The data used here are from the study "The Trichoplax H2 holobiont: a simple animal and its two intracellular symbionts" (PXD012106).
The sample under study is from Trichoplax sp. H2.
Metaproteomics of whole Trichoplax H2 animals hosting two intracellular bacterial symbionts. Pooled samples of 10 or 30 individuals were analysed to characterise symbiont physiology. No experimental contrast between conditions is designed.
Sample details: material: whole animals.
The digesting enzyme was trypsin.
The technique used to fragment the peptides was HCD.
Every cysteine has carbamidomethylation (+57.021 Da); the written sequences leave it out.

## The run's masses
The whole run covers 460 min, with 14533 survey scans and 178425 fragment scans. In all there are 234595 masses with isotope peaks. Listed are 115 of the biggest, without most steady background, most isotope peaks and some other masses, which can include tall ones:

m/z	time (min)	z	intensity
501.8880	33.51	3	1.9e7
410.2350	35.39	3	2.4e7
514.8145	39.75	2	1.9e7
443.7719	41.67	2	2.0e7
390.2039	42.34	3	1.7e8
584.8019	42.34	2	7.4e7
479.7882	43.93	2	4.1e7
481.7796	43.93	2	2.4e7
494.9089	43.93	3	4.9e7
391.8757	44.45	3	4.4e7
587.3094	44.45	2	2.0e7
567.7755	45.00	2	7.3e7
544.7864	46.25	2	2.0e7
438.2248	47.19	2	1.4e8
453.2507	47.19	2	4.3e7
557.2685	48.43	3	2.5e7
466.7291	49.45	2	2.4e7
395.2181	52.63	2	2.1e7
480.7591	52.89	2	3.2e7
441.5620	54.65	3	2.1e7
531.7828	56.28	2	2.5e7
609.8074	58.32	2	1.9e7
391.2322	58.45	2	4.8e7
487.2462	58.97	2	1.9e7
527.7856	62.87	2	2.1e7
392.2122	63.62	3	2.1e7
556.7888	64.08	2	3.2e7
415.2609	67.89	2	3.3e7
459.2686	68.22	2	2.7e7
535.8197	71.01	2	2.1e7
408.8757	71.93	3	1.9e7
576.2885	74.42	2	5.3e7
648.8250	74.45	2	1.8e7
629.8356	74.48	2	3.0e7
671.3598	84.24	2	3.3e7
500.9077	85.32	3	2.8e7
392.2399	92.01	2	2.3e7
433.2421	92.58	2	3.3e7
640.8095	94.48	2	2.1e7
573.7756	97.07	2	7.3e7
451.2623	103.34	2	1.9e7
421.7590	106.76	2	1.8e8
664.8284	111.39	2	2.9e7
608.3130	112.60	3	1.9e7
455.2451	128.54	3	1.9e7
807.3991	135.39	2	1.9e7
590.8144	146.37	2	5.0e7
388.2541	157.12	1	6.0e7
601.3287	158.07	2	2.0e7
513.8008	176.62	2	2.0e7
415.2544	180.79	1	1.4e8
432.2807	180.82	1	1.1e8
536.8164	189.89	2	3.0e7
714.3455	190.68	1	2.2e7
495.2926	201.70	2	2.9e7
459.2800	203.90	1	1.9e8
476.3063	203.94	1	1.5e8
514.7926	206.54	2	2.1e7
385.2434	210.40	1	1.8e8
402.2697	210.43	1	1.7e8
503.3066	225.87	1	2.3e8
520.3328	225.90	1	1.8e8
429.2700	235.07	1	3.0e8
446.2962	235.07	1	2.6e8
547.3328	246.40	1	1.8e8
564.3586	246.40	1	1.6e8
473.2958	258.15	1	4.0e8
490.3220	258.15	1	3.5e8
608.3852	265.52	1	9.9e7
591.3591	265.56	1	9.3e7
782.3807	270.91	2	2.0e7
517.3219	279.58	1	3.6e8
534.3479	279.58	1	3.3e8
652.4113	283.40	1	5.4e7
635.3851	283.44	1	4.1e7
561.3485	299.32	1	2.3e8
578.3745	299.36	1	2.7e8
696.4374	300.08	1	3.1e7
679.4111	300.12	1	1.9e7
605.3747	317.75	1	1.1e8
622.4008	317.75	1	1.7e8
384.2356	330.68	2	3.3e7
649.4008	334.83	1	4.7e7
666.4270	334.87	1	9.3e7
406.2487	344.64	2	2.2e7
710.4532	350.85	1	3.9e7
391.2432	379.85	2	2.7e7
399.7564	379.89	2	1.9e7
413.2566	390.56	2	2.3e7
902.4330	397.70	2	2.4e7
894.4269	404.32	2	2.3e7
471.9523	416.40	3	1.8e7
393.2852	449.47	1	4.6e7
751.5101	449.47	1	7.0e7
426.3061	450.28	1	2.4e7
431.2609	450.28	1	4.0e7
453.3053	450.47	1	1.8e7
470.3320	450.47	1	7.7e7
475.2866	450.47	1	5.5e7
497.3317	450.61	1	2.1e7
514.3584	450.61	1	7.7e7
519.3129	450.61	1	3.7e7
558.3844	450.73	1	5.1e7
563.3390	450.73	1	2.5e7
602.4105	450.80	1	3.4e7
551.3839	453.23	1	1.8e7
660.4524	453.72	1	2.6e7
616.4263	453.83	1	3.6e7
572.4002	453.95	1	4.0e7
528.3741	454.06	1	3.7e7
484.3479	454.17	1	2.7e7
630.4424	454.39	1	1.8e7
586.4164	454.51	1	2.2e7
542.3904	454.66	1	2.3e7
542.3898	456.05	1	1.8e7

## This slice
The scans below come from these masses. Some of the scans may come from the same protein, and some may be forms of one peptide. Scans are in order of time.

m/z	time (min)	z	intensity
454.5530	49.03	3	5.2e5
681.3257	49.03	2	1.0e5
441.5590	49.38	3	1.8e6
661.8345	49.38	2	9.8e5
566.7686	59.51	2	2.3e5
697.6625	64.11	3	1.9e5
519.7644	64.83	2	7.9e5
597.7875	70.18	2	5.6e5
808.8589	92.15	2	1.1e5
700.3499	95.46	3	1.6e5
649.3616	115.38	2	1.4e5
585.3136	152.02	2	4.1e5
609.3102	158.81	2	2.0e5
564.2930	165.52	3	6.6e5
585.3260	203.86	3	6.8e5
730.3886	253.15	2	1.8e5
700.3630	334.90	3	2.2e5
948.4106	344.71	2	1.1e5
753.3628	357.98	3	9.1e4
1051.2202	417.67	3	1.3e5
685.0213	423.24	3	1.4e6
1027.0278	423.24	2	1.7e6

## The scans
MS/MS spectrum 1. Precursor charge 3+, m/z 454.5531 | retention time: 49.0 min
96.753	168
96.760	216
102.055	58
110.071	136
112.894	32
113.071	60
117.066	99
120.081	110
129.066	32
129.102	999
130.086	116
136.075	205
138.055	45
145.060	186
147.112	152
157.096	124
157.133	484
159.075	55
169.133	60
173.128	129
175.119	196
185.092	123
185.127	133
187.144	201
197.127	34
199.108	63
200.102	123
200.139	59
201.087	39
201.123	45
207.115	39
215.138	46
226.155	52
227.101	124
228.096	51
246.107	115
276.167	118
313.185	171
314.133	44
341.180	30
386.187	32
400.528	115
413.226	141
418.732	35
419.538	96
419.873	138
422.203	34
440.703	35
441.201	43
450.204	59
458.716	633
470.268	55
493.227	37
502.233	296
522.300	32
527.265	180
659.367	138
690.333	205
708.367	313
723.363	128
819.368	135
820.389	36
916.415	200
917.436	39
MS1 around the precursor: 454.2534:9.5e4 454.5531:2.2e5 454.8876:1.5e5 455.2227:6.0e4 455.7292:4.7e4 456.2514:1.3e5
Identified fragments: 102.055 -> immonium E | 110.071 -> immonium H | 117.066 -> a2 | 136.075 -> immonium Y | 145.060 -> b2 | 175.119 -> y1 | 207.115 -> y3(2+) | 228.096 -> b3-H2O | 246.107 -> b3 | 276.167 -> y2 | 314.133 -> SPE internal | 341.180 -> b4-H2O | 413.226 -> y3 | 450.204 -> y7-NH3(2+) | 458.716 -> y7(2+) | 493.227 -> y8-H2O(2+) | 502.233 -> y8(2+) | 527.265 -> y4 | 690.333 -> y5 | 819.368 -> y6 | 916.415 -> y7
Putative peptide: SGTLSPEYNHTR (99%)
From: Kinesin-like protein (TRIADDRAFT_30614, B3S7H1, Trichoplax adhaerens)

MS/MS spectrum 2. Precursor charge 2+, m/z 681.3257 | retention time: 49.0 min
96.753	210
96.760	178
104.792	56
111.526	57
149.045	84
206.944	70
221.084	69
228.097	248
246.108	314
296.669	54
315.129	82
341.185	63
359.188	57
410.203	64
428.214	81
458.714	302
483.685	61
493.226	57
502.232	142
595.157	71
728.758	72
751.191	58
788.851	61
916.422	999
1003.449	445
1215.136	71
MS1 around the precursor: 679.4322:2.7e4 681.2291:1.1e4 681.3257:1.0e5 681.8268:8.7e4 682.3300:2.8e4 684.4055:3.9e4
The same neutral mass as scan 1, in a different charge state and at about the same time. Shared peaks include scan 1's b3, y7, y7(2+) and y8(2+).
Identified fragments: 228.097 -> b3-H2O | 246.108 -> b3 | 341.185 -> b4-H2O | 359.188 -> b4 | 428.214 -> b5-H2O | 458.714 -> y7(2+) | 493.226 -> y8-H2O(2+) | 502.232 -> y8(2+) | 916.422 -> y7 | 1003.449 -> y8
Putative peptide: SGTLSPEYNHTR (90%)
From: Kinesin-like protein (TRIADDRAFT_30614, B3S7H1, Trichoplax adhaerens)

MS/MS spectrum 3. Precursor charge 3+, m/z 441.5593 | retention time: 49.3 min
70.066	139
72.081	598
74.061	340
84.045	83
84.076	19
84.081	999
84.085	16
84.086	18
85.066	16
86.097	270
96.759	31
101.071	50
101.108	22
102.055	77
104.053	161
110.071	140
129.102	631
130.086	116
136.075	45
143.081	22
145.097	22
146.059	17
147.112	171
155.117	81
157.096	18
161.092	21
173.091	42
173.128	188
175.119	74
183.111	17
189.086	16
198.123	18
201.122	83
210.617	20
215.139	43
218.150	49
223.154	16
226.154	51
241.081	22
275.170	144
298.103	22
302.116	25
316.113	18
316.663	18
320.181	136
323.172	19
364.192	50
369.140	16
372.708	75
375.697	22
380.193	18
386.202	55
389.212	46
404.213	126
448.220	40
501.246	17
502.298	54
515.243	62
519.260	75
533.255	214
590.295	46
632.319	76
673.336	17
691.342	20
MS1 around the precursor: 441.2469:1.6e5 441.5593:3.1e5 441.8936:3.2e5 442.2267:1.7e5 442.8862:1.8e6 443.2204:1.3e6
Identified fragments: 72.081 -> immonium V | 74.061 -> y1(2+) | 84.045 -> immonium E-H2O | 84.081 -> immonium K-NH3 | 101.108 -> a1 | 102.055 -> immonium E | 104.053 -> immonium M | 129.102 -> y1-H2O | 130.086 -> y1-NH3 | 147.112 -> y1 | 198.123 -> b2-H2O | 201.122 -> y2-NH3 | 218.150 -> y2 | 275.170 -> y3 | 298.103 -> EEG-H2O internal | 316.113 -> EEG internal | 316.663 -> y6(2+) | 386.202 -> y4-H2O | 404.213 -> y4 | 448.220 -> b4 | 501.246 -> b5-H2O | 515.243 -> y5-H2O | 519.260 -> b5 | 533.255 -> y5 | 590.295 -> b6 | 632.319 -> y6 | 673.336 -> b7-H2O | 691.342 -> b7
Putative peptide: KSTMAATVEEGAK (99%)
From: Uncharacterized protein (TRIADDRAFT_64030, B3S004, Trichoplax adhaerens)

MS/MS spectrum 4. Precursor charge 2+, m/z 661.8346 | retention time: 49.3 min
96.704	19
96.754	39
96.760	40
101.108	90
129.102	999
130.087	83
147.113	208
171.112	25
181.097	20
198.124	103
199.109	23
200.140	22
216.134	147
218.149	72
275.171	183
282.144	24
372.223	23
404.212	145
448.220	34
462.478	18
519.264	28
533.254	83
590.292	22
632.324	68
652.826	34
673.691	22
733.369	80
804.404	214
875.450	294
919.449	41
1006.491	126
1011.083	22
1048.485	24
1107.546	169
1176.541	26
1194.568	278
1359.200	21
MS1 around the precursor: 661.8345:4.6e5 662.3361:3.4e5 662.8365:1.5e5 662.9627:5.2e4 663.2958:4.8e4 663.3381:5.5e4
The same neutral mass as scan 3, at another charge and at about the same time. Shared peaks include scan 3's b5, b6, y1, y2, y3, y4, y5 and y6.
Identified fragments: 101.108 -> a1 | 129.102 -> y1-H2O | 130.087 -> y1-NH3 | 147.113 -> y1 | 198.124 -> b2-H2O | 199.109 -> b2-NH3 | 200.140 -> y2-H2O | 216.134 -> b2 | 218.149 -> y2 | 275.171 -> y3 | 404.212 -> y4 | 448.220 -> b4 | 519.264 -> b5 | 533.254 -> y5 | 590.292 -> b6 | 632.324 -> y6 | 652.826 -> precursor-H2O(2+) | 733.369 -> y7 | 804.404 -> y8 | 875.450 -> y9 | 919.449 -> b9 | 1006.491 -> y10 | 1048.485 -> b10 | 1107.546 -> y11 | 1176.541 -> b12 | 1194.568 -> y12
Putative peptide: KSTMAATVEEGAK (99%)
From: Uncharacterized protein (TRIADDRAFT_64030, B3S004, Trichoplax adhaerens)

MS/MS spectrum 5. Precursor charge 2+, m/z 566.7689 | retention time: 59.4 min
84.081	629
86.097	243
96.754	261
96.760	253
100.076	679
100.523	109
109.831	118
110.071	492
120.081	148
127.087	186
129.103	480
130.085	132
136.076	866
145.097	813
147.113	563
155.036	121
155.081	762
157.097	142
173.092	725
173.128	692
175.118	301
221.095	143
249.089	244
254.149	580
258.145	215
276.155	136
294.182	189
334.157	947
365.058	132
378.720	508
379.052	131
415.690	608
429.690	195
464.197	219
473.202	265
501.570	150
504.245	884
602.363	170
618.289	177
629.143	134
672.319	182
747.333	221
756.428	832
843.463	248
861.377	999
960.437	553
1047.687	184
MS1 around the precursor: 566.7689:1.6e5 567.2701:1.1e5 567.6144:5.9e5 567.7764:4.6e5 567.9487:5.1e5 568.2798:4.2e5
Identified fragments: 84.081 -> immonium K-NH3 | 129.103 -> y1-H2O | 130.085 -> y1-NH3 | 145.097 -> a2 | 147.113 -> y1 | 155.081 -> b2-H2O | 173.092 -> b2 | 254.149 -> b3-H2O | 258.145 -> y2-H2O | 276.155 -> y2 | 504.245 -> y4 | 618.289 -> y5 | 747.333 -> y6 | 861.377 -> y7 | 960.437 -> y8
Putative peptide: ATVNENPMEK (99%)
From: Kinesin-like protein (TRIADDRAFT_30614, B3S7H1, Trichoplax adhaerens)

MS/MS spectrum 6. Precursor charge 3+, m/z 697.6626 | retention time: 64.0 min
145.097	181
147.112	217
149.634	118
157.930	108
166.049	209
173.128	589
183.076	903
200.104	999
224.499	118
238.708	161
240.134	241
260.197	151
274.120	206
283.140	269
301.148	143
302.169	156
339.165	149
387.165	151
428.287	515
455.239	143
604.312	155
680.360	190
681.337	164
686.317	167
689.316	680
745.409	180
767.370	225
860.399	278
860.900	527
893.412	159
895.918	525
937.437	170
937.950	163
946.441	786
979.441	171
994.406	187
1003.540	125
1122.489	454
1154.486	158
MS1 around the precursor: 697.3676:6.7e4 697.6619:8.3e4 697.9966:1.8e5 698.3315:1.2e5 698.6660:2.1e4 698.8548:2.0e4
Identified fragments: 147.112 -> y1 | 183.076 -> b2-NH3 | 200.104 -> b2 | 260.197 -> y2 | 283.140 -> b3-H2O | 301.148 -> b3 | 428.287 -> y4 | 745.409 -> y7 | 767.370 -> y14(2+) | 860.399 -> y16(2+) | 860.900 -> y16(2+) isotope | 895.918 -> y17(2+) | 937.437 -> y18-H2O(2+) | 946.441 -> y18(2+)
Putative peptide: AQTAGETGEEDEKESTPALK (90%)
From: Uncharacterized protein (TRIADDRAFT_64030, B3S004, Trichoplax adhaerens)

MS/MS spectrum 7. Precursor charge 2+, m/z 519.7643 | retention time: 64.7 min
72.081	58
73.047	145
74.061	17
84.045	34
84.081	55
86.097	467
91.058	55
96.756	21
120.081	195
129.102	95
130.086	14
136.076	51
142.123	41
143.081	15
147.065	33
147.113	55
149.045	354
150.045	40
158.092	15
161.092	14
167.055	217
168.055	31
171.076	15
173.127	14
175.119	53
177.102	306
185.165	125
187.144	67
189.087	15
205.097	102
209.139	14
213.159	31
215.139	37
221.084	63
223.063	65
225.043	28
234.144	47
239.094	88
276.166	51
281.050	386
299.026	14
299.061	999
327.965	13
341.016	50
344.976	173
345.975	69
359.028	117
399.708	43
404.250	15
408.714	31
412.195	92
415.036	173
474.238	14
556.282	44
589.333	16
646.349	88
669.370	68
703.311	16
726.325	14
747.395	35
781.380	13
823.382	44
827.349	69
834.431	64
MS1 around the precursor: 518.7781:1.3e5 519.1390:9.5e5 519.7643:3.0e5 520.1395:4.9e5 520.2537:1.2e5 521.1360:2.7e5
Identified fragments: 74.061 -> immonium T | 84.045 -> immonium Q-NH3 | 84.081 -> immonium K-NH3 | 86.097 -> immonium L/I | 120.081 -> immonium F | 129.102 -> y1-H2O | 130.086 -> y1-NH3 | 147.113 -> y1 | 177.102 -> a2 | 205.097 -> b2 | 234.144 -> y2 | 404.250 -> y4 | 408.714 -> y9-H2O(2+) | 589.333 -> y6 | 646.349 -> y7 | 747.395 -> y8 | 834.431 -> y9
Putative peptide: GFSTGGQGLSK (99%)
From: Kinesin-like protein (TRIADDRAFT_30614, B3S7H1, Trichoplax adhaerens)

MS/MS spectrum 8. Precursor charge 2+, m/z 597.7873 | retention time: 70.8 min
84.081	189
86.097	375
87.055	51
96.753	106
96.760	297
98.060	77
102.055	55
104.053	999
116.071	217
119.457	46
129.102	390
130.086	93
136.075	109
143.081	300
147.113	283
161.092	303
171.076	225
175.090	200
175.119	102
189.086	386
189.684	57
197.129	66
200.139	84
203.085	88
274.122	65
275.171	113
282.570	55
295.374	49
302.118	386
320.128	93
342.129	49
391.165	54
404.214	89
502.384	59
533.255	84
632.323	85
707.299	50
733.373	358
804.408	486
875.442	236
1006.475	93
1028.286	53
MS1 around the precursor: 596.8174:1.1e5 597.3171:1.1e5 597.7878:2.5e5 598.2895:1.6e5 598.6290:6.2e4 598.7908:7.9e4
Relative to scan 4, this peptide measures about 128.09 Da lighter. Shared peaks include that scan's y3, y4, y5, y6, y7, y8, y9 and y10. Shifted by that mass: that scan's b4 to 320.128 (b3 here), b5 to 391.165 (b4 here).
Identified fragments: 84.081 -> immonium K-NH3 | 102.055 -> immonium E | 104.053 -> immonium M | 129.102 -> y1-H2O | 130.086 -> y1-NH3 | 143.081 -> AA internal | 147.113 -> y1 | 161.092 -> a2 | 171.076 -> b2-H2O | 175.090 -> MA-CO internal | 189.086 -> b2 | 200.139 -> y2-H2O | 203.085 -> MA internal | 274.122 -> MAA internal | 275.171 -> y3 | 302.118 -> b3-H2O | 320.128 -> b3 | 391.165 -> b4 | 404.214 -> y4 | 533.255 -> y5 | 632.323 -> y6 | 733.373 -> y7 | 804.408 -> y8 | 875.442 -> y9 | 1006.475 -> y10
Putative peptide: STMAATVEEGAK (99%)
From: Uncharacterized protein (TRIADDRAFT_64030, B3S004, Trichoplax adhaerens)

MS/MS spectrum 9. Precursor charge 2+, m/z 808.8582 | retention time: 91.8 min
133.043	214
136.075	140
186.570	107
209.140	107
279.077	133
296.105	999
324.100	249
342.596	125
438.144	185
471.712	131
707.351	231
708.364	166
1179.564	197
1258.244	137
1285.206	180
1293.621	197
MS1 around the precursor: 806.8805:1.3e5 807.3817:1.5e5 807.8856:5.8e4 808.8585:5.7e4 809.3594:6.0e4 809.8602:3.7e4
Identified fragments: 133.043 -> a1 | 136.075 -> immonium Y | 296.105 -> a2 | 324.100 -> b2 | 438.144 -> b3 | 707.351 -> y6 | 1179.564 -> y10 | 1293.621 -> y11
Putative peptide: CYNEETLTQTETK (90%)
From: Kinesin-like protein (TRIADDRAFT_30614, B3S7H1, Trichoplax adhaerens)

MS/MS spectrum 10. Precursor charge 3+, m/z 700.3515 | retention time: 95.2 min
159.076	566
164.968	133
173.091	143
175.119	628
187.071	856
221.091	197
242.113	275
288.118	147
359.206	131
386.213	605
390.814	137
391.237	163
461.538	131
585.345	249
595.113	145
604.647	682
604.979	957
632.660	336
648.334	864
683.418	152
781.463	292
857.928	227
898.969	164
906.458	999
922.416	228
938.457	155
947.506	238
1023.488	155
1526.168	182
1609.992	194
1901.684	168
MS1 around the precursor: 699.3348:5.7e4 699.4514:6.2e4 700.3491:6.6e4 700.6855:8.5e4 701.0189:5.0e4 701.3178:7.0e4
Identified fragments: 159.076 -> a2 | 173.091 -> AT internal | 175.119 -> y1 | 187.071 -> b2 | 288.118 -> b3 | 386.213 -> y3 | 391.237 -> y7(2+) | 585.345 -> y5 | 604.647 -> y17(3+) | 604.979 -> y17(3+) isotope | 781.463 -> y7 | 857.928 -> y16(2+) | 906.458 -> y17(2+)
Putative peptide: DATPSENTSTVTNPVAKPNR (90%)
From: Uncharacterized protein (TRIADDRAFT_58428, B3S299, Trichoplax adhaerens)

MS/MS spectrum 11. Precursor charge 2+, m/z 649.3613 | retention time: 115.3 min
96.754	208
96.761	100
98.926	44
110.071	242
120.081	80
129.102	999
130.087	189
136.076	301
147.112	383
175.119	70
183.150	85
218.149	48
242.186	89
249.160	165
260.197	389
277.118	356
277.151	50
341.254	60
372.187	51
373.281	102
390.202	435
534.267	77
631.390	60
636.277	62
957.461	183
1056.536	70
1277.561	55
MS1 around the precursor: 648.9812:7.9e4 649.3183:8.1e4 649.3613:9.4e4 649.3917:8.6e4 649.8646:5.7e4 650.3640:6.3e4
Identified fragments: 120.081 -> immonium F | 129.102 -> y1-H2O | 130.087 -> y1-NH3 | 136.076 -> immonium Y | 147.112 -> y1 | 242.186 -> b2 | 341.254 -> b3 | 957.461 -> y8 | 1056.536 -> y9
Putative peptide: KLVYFNSEAVK (90%)
From: Uncharacterized protein (TRIADDRAFT_50539, B3S1J2, Trichoplax adhaerens)

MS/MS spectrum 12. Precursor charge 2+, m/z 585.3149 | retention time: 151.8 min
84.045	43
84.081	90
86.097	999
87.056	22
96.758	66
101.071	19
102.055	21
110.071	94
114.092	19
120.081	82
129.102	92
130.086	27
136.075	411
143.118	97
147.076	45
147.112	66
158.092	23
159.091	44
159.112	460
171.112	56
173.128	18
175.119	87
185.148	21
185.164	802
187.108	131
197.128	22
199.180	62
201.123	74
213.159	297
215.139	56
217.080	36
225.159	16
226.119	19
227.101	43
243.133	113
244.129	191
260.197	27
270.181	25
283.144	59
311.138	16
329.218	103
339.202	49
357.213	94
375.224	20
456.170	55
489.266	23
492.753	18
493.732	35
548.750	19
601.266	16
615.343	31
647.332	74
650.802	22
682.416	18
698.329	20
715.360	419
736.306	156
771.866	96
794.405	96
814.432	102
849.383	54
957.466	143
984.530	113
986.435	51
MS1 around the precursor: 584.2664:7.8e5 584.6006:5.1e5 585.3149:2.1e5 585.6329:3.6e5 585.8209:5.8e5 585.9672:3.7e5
Relative to scan 11, this peptide measures about 128.09 Da lighter. Recurring here: that scan's y1 and y8. Shifted by that mass: scan 11's b3 to 213.159 (b2 here).
Identified fragments: 84.045 -> immonium E-H2O | 84.081 -> immonium K-NH3 | 86.097 -> immonium L/I | 87.056 -> immonium N | 102.055 -> immonium E | 120.081 -> immonium F | 129.102 -> y1-H2O | 130.086 -> y1-NH3 | 136.075 -> immonium Y | 143.118 -> AV-CO internal | 147.112 -> y1 | 171.112 -> AV internal | 185.164 -> a2 | 213.159 -> b2 | 217.080 -> SE internal | 283.144 -> YF-CO internal | 311.138 -> YF internal | 647.332 -> y6 | 794.405 -> y7 | 957.466 -> y8
Putative peptide: LVYFNSEAVK (90%)
From: Uncharacterized protein (TRIADDRAFT_50539, B3S1J2, Trichoplax adhaerens)
Another precursor seems to contribute: SVGLVPENDLK [z=2] - 187.108 -> b2 | 244.129 -> b3 | 260.197 -> y2 | 357.213 -> b4 | 375.224 -> y3 | 489.266 -> y4 | 715.360 -> y6 | 814.432 -> y7 | 984.530 -> y9

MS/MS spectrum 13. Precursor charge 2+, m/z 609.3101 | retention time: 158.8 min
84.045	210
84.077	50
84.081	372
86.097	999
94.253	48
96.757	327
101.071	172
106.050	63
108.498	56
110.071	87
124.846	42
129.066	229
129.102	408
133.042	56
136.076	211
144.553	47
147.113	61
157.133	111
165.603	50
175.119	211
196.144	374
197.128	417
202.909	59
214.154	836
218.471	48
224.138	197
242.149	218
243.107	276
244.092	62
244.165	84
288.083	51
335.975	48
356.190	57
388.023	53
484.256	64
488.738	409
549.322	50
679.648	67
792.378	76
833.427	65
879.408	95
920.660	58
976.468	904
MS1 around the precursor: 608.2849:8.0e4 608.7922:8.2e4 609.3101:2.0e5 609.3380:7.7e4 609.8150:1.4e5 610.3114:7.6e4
Identified fragments: 84.045 -> immonium Q-NH3 | 86.097 -> immonium L/I | 101.071 -> a1 | 133.042 -> immonium C(cam) | 175.119 -> y1 | 214.154 -> a2 | 224.138 -> b2-H2O | 242.149 -> b2 | 488.738 -> y8(2+) | 792.378 -> y6 | 879.408 -> y7 | 976.468 -> y8
Putative peptide: QIPSCVNMLR (90%)
From: Uncharacterized protein (TRIADDRAFT_50539, B3S1J2, Trichoplax adhaerens)

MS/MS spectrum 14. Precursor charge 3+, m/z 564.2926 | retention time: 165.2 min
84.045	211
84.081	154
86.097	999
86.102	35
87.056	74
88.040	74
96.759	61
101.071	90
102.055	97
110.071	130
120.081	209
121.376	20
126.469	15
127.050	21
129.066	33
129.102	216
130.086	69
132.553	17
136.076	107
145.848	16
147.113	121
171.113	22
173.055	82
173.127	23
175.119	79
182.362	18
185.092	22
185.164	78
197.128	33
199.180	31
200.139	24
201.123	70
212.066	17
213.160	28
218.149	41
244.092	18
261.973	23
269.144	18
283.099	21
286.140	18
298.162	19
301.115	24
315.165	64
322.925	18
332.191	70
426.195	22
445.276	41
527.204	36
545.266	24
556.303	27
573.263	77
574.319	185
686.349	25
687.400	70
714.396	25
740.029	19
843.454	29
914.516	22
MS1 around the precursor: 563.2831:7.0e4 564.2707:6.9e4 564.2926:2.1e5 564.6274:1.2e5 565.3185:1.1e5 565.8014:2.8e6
Identified fragments: 84.045 -> immonium E-H2O | 84.081 -> immonium K-NH3 | 86.097 -> immonium L/I | 87.056 -> immonium N | 88.040 -> immonium D | 101.071 -> immonium Q | 102.055 -> a1 | 120.081 -> immonium F | 129.102 -> y1-H2O | 130.086 -> y1-NH3 | 147.113 -> y1 | 171.113 -> LG internal | 173.055 -> GD internal | 200.139 -> y2-H2O | 201.123 -> y2-NH3 | 218.149 -> y2 | 244.092 -> DQ internal | 286.140 -> LGD internal | 301.115 -> GDQ internal | 315.165 -> b3 | 332.191 -> y3 | 426.195 -> b4-H2O | 445.276 -> y4 | 556.303 -> y5-H2O | 573.263 -> b5-H2O | 574.319 -> y5 | 686.349 -> b6-H2O | 687.400 -> y6
Putative peptide: EGKEFLGDQIELNAK (99%)
From: Uncharacterized protein (TRIADDRAFT_64030, B3S004, Trichoplax adhaerens)

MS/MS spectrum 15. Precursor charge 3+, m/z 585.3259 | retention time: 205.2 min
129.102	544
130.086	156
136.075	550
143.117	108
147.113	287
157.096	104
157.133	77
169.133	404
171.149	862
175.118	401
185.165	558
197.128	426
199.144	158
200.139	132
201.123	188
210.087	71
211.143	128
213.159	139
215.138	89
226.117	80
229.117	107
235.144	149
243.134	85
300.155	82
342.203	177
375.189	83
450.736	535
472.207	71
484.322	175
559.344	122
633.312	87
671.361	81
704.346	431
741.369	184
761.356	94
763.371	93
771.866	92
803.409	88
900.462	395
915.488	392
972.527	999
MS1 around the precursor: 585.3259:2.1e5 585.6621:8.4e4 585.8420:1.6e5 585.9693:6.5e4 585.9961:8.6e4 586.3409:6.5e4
Identified fragments: no ion series assigned
Putative peptide: no confident match

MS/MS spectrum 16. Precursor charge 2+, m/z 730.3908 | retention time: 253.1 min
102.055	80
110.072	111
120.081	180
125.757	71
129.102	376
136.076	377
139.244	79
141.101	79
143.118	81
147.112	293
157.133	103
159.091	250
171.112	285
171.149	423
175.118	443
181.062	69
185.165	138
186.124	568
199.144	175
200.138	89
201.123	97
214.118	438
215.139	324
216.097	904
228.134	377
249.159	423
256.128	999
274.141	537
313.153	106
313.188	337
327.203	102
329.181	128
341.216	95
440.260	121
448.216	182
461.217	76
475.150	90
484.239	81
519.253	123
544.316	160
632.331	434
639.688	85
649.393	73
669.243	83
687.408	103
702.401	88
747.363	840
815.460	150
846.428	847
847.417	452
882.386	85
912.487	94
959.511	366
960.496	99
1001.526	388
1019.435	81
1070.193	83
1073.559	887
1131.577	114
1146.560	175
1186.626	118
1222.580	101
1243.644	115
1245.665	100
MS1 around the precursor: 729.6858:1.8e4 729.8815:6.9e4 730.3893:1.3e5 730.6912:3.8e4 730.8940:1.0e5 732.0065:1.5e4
Identified fragments: 102.055 -> immonium E | 175.118 -> y1 | 216.097 -> AGS internal | 256.128 -> b3-H2O | 274.141 -> b3 | 327.203 -> VIN internal | 329.181 -> LAGS internal | 341.216 -> INL internal | 448.216 -> y4 | 484.239 -> b5-NH3 | 519.253 -> y5 | 632.331 -> y6 | 747.363 -> y7 | 846.428 -> y8 | 959.511 -> y9 | 1073.559 -> y10 | 1186.626 -> y11
Putative peptide: SSVINLVDLAGSER (99%)
From: Kinesin-like protein (TRIADDRAFT_30614, B3S7H1, Trichoplax adhaerens)

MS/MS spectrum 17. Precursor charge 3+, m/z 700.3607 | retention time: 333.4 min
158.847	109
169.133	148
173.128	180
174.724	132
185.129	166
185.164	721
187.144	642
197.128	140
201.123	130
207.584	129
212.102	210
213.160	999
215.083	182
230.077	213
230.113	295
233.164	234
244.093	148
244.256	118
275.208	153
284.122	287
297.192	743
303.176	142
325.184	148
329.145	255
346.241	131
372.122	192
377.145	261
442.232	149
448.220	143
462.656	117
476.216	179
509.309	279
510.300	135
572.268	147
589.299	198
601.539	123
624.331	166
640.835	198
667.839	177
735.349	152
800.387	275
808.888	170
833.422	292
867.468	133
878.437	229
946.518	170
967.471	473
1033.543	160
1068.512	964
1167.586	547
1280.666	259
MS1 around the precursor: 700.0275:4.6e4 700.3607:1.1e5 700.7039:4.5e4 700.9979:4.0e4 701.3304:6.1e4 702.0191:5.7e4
Identified fragments: no ion series assigned
Putative peptide: no confident match

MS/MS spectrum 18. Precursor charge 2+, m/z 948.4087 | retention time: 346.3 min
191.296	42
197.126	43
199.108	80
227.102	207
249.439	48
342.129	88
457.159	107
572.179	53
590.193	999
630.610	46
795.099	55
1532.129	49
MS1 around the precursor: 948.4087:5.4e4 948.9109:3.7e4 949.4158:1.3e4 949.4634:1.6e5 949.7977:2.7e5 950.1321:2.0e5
Identified fragments: no ion series assigned
Putative peptide: none found

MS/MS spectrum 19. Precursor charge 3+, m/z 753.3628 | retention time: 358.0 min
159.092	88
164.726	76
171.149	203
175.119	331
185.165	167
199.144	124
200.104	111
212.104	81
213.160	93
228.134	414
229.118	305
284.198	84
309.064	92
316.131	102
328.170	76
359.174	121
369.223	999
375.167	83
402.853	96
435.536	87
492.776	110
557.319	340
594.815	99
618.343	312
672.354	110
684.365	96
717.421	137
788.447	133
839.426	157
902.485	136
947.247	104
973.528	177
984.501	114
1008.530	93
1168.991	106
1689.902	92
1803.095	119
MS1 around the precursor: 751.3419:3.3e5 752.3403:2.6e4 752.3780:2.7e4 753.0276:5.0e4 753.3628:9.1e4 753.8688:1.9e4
Identified fragments: no ion series assigned
Putative peptide: no confident match

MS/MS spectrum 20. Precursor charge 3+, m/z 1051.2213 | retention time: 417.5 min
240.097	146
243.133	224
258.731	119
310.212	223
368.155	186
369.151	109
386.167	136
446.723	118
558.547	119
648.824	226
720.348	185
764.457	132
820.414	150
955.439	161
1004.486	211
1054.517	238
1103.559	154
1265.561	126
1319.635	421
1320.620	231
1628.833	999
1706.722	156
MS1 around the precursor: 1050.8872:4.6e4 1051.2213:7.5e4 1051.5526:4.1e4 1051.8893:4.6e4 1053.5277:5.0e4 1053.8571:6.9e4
Identified fragments: 240.097 -> b2-H2O | 243.133 -> LE internal | 310.212 -> PLV internal | 368.155 -> b3-H2O | 386.167 -> b3 | 720.348 -> y6 | 955.439 -> b8 | 1004.486 -> y9 | 1054.517 -> b9 | 1103.559 -> y10 | 1319.635 -> y12 | 1628.833 -> y15
Putative peptide: EQQIAQEQVLELLPLVSEVNAVSEELDK picked at isotope +1 (90%)
From: Kinesin-like protein (TRIADDRAFT_30614, B3S7H1, Trichoplax adhaerens)

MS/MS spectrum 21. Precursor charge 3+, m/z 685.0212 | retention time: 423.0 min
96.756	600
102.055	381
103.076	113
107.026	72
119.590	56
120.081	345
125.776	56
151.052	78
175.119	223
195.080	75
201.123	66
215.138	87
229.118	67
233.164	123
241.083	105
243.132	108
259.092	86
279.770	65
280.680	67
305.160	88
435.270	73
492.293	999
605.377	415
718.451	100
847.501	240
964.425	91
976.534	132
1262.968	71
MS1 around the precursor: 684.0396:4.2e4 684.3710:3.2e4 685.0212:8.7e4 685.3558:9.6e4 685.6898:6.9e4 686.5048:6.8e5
Identified fragments: 102.055 -> immonium E | 120.081 -> immonium F | 175.119 -> y1 | 201.123 -> DI-CO internal | 215.138 -> IE-CO internal | 229.118 -> DI internal | 233.164 -> a2 | 241.083 -> EE-H2O internal | 243.132 -> IE internal | 259.092 -> EE internal | 305.160 -> y2-NH3 | 435.270 -> y3 | 492.293 -> y4 | 605.377 -> y5 | 718.451 -> y6 | 847.501 -> y7 | 964.425 -> b9 | 976.534 -> y8
Putative peptide: IFGTDTDVDIEELLGLFR (90%)
From: Uncharacterized protein (TRIADDRAFT_50539, B3S1J2, Trichoplax adhaerens)

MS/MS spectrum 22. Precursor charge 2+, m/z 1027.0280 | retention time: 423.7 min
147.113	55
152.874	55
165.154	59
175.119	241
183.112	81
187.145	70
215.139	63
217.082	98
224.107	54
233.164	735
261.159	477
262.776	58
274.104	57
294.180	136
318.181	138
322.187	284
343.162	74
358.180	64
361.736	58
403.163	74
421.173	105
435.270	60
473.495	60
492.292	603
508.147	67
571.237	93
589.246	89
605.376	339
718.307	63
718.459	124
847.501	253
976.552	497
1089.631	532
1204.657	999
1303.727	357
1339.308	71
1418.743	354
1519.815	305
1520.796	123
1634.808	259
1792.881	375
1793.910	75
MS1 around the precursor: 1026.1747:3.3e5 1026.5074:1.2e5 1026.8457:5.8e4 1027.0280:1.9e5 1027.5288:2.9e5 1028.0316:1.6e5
The same neutral mass as scan 21, at another charge. Shared peaks include that scan's y1, y3, y4, y5, y6, y7 and y8.
Identified fragments: 175.119 -> y1 | 217.082 -> TD internal | 233.164 -> a2 | 261.159 -> b2 | 274.104 -> GTD internal | 318.181 -> b3 | 322.187 -> y2 | 421.173 -> FGTD internal | 435.270 -> y3 | 492.292 -> y4 | 605.376 -> y5 | 718.459 -> y6 | 847.501 -> y7 | 976.552 -> y8 | 1089.631 -> y9 | 1204.657 -> y10 | 1303.727 -> y11 | 1418.743 -> y12 | 1519.815 -> y13 | 1634.808 -> y14 | 1792.881 -> y16
Putative peptide: IFGTDTDVDIEELLGLFR (99%)
From: Uncharacterized protein (TRIADDRAFT_50539, B3S1J2, Trichoplax adhaerens)

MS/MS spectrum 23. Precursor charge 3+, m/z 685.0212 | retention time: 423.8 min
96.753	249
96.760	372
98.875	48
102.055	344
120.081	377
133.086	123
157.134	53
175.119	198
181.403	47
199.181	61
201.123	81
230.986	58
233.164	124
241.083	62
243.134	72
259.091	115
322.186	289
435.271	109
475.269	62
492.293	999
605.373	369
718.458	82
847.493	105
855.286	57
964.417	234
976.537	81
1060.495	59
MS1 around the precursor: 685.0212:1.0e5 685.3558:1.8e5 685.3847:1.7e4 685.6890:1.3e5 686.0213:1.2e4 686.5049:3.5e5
Same precursor as scan 21. Recurring here: that scan's b9, y1, y3, y4, y5, y6, y7 and y8.
Identified fragments: 102.055 -> immonium E | 120.081 -> immonium F | 175.119 -> y1 | 233.164 -> a2 | 241.083 -> EE-H2O internal | 243.134 -> IE internal | 259.091 -> EE internal | 322.186 -> y2 | 435.271 -> y3 | 475.269 -> y4-NH3 | 492.293 -> y4 | 605.373 -> y5 | 718.458 -> y6 | 847.493 -> y7 | 964.417 -> b9 | 976.537 -> y8
Putative peptide: IFGTDTDVDIEELLGLFR (99%)
From: Uncharacterized protein (TRIADDRAFT_50539, B3S1J2, Trichoplax adhaerens)

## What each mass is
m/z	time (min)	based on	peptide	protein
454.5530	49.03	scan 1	SGTLSPEYNHTR	Kinesin-like protein (B3S7H1)
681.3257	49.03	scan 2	SGTLSPEYNHTR	Kinesin-like protein (B3S7H1)
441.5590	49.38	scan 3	KSTMAATVEEGAK	Uncharacterized protein (B3S004)
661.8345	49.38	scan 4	KSTMAATVEEGAK	Uncharacterized protein (B3S004)
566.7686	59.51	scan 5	ATVNENPMEK	Kinesin-like protein (B3S7H1)
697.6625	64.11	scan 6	AQTAGETGEEDEKESTPALK	Uncharacterized protein (B3S004)
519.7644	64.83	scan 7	GFSTGGQGLSK	Kinesin-like protein (B3S7H1)
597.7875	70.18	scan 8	STMAATVEEGAK	Uncharacterized protein (B3S004)
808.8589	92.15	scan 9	CYNEETLTQTETK	Kinesin-like protein (B3S7H1)
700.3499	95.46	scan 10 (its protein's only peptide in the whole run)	DATPSENTSTVTNPVAKPNR	Uncharacterized protein (B3S299) (rests on one peptide)
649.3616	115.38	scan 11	KLVYFNSEAVK	Uncharacterized protein (B3S1J2)
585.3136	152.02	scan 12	LVYFNSEAVK	Uncharacterized protein (B3S1J2)
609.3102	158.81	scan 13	QIPSCVNMLR	Uncharacterized protein (B3S1J2)
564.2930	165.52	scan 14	EGKEFLGDQIELNAK	Uncharacterized protein (B3S004)
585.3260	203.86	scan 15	unlabelled	-
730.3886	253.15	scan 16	SSVINLVDLAGSER	Kinesin-like protein (B3S7H1)
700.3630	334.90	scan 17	unlabelled	-
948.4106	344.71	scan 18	unlabelled	-
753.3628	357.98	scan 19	unlabelled	-
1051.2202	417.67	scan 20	EQQIAQEQVLELLPLVSEVNAVSEELDK picked at isotope +1	Kinesin-like protein (B3S7H1)
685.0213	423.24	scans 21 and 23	IFGTDTDVDIEELLGLFR	Uncharacterized protein (B3S1J2)
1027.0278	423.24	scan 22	IFGTDTDVDIEELLGLFR	Uncharacterized protein (B3S1J2)

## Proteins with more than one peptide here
- Scans 1, 2, 5, 7, 9, 16 and 20: 6 peptides of Kinesin-like protein (TRIADDRAFT_30614, B3S7H1, Trichoplax adhaerens). These scans cover residues 243-256, 353-362, 572-610 and 785-809 of its 873 residues.
- Scans 3, 4, 6, 8 and 14: 4 peptides of Uncharacterized protein (TRIADDRAFT_64030, B3S004, Trichoplax adhaerens). These scans cover residues 20-34, 58-70 and 82-101 of its 193 residues.
- Scans 11, 12, 13, 21, 22 and 23: 4 peptides of Uncharacterized protein (TRIADDRAFT_50539, B3S1J2, Trichoplax adhaerens). These scans cover residues 67-84 and 214-234 of its 240 residues.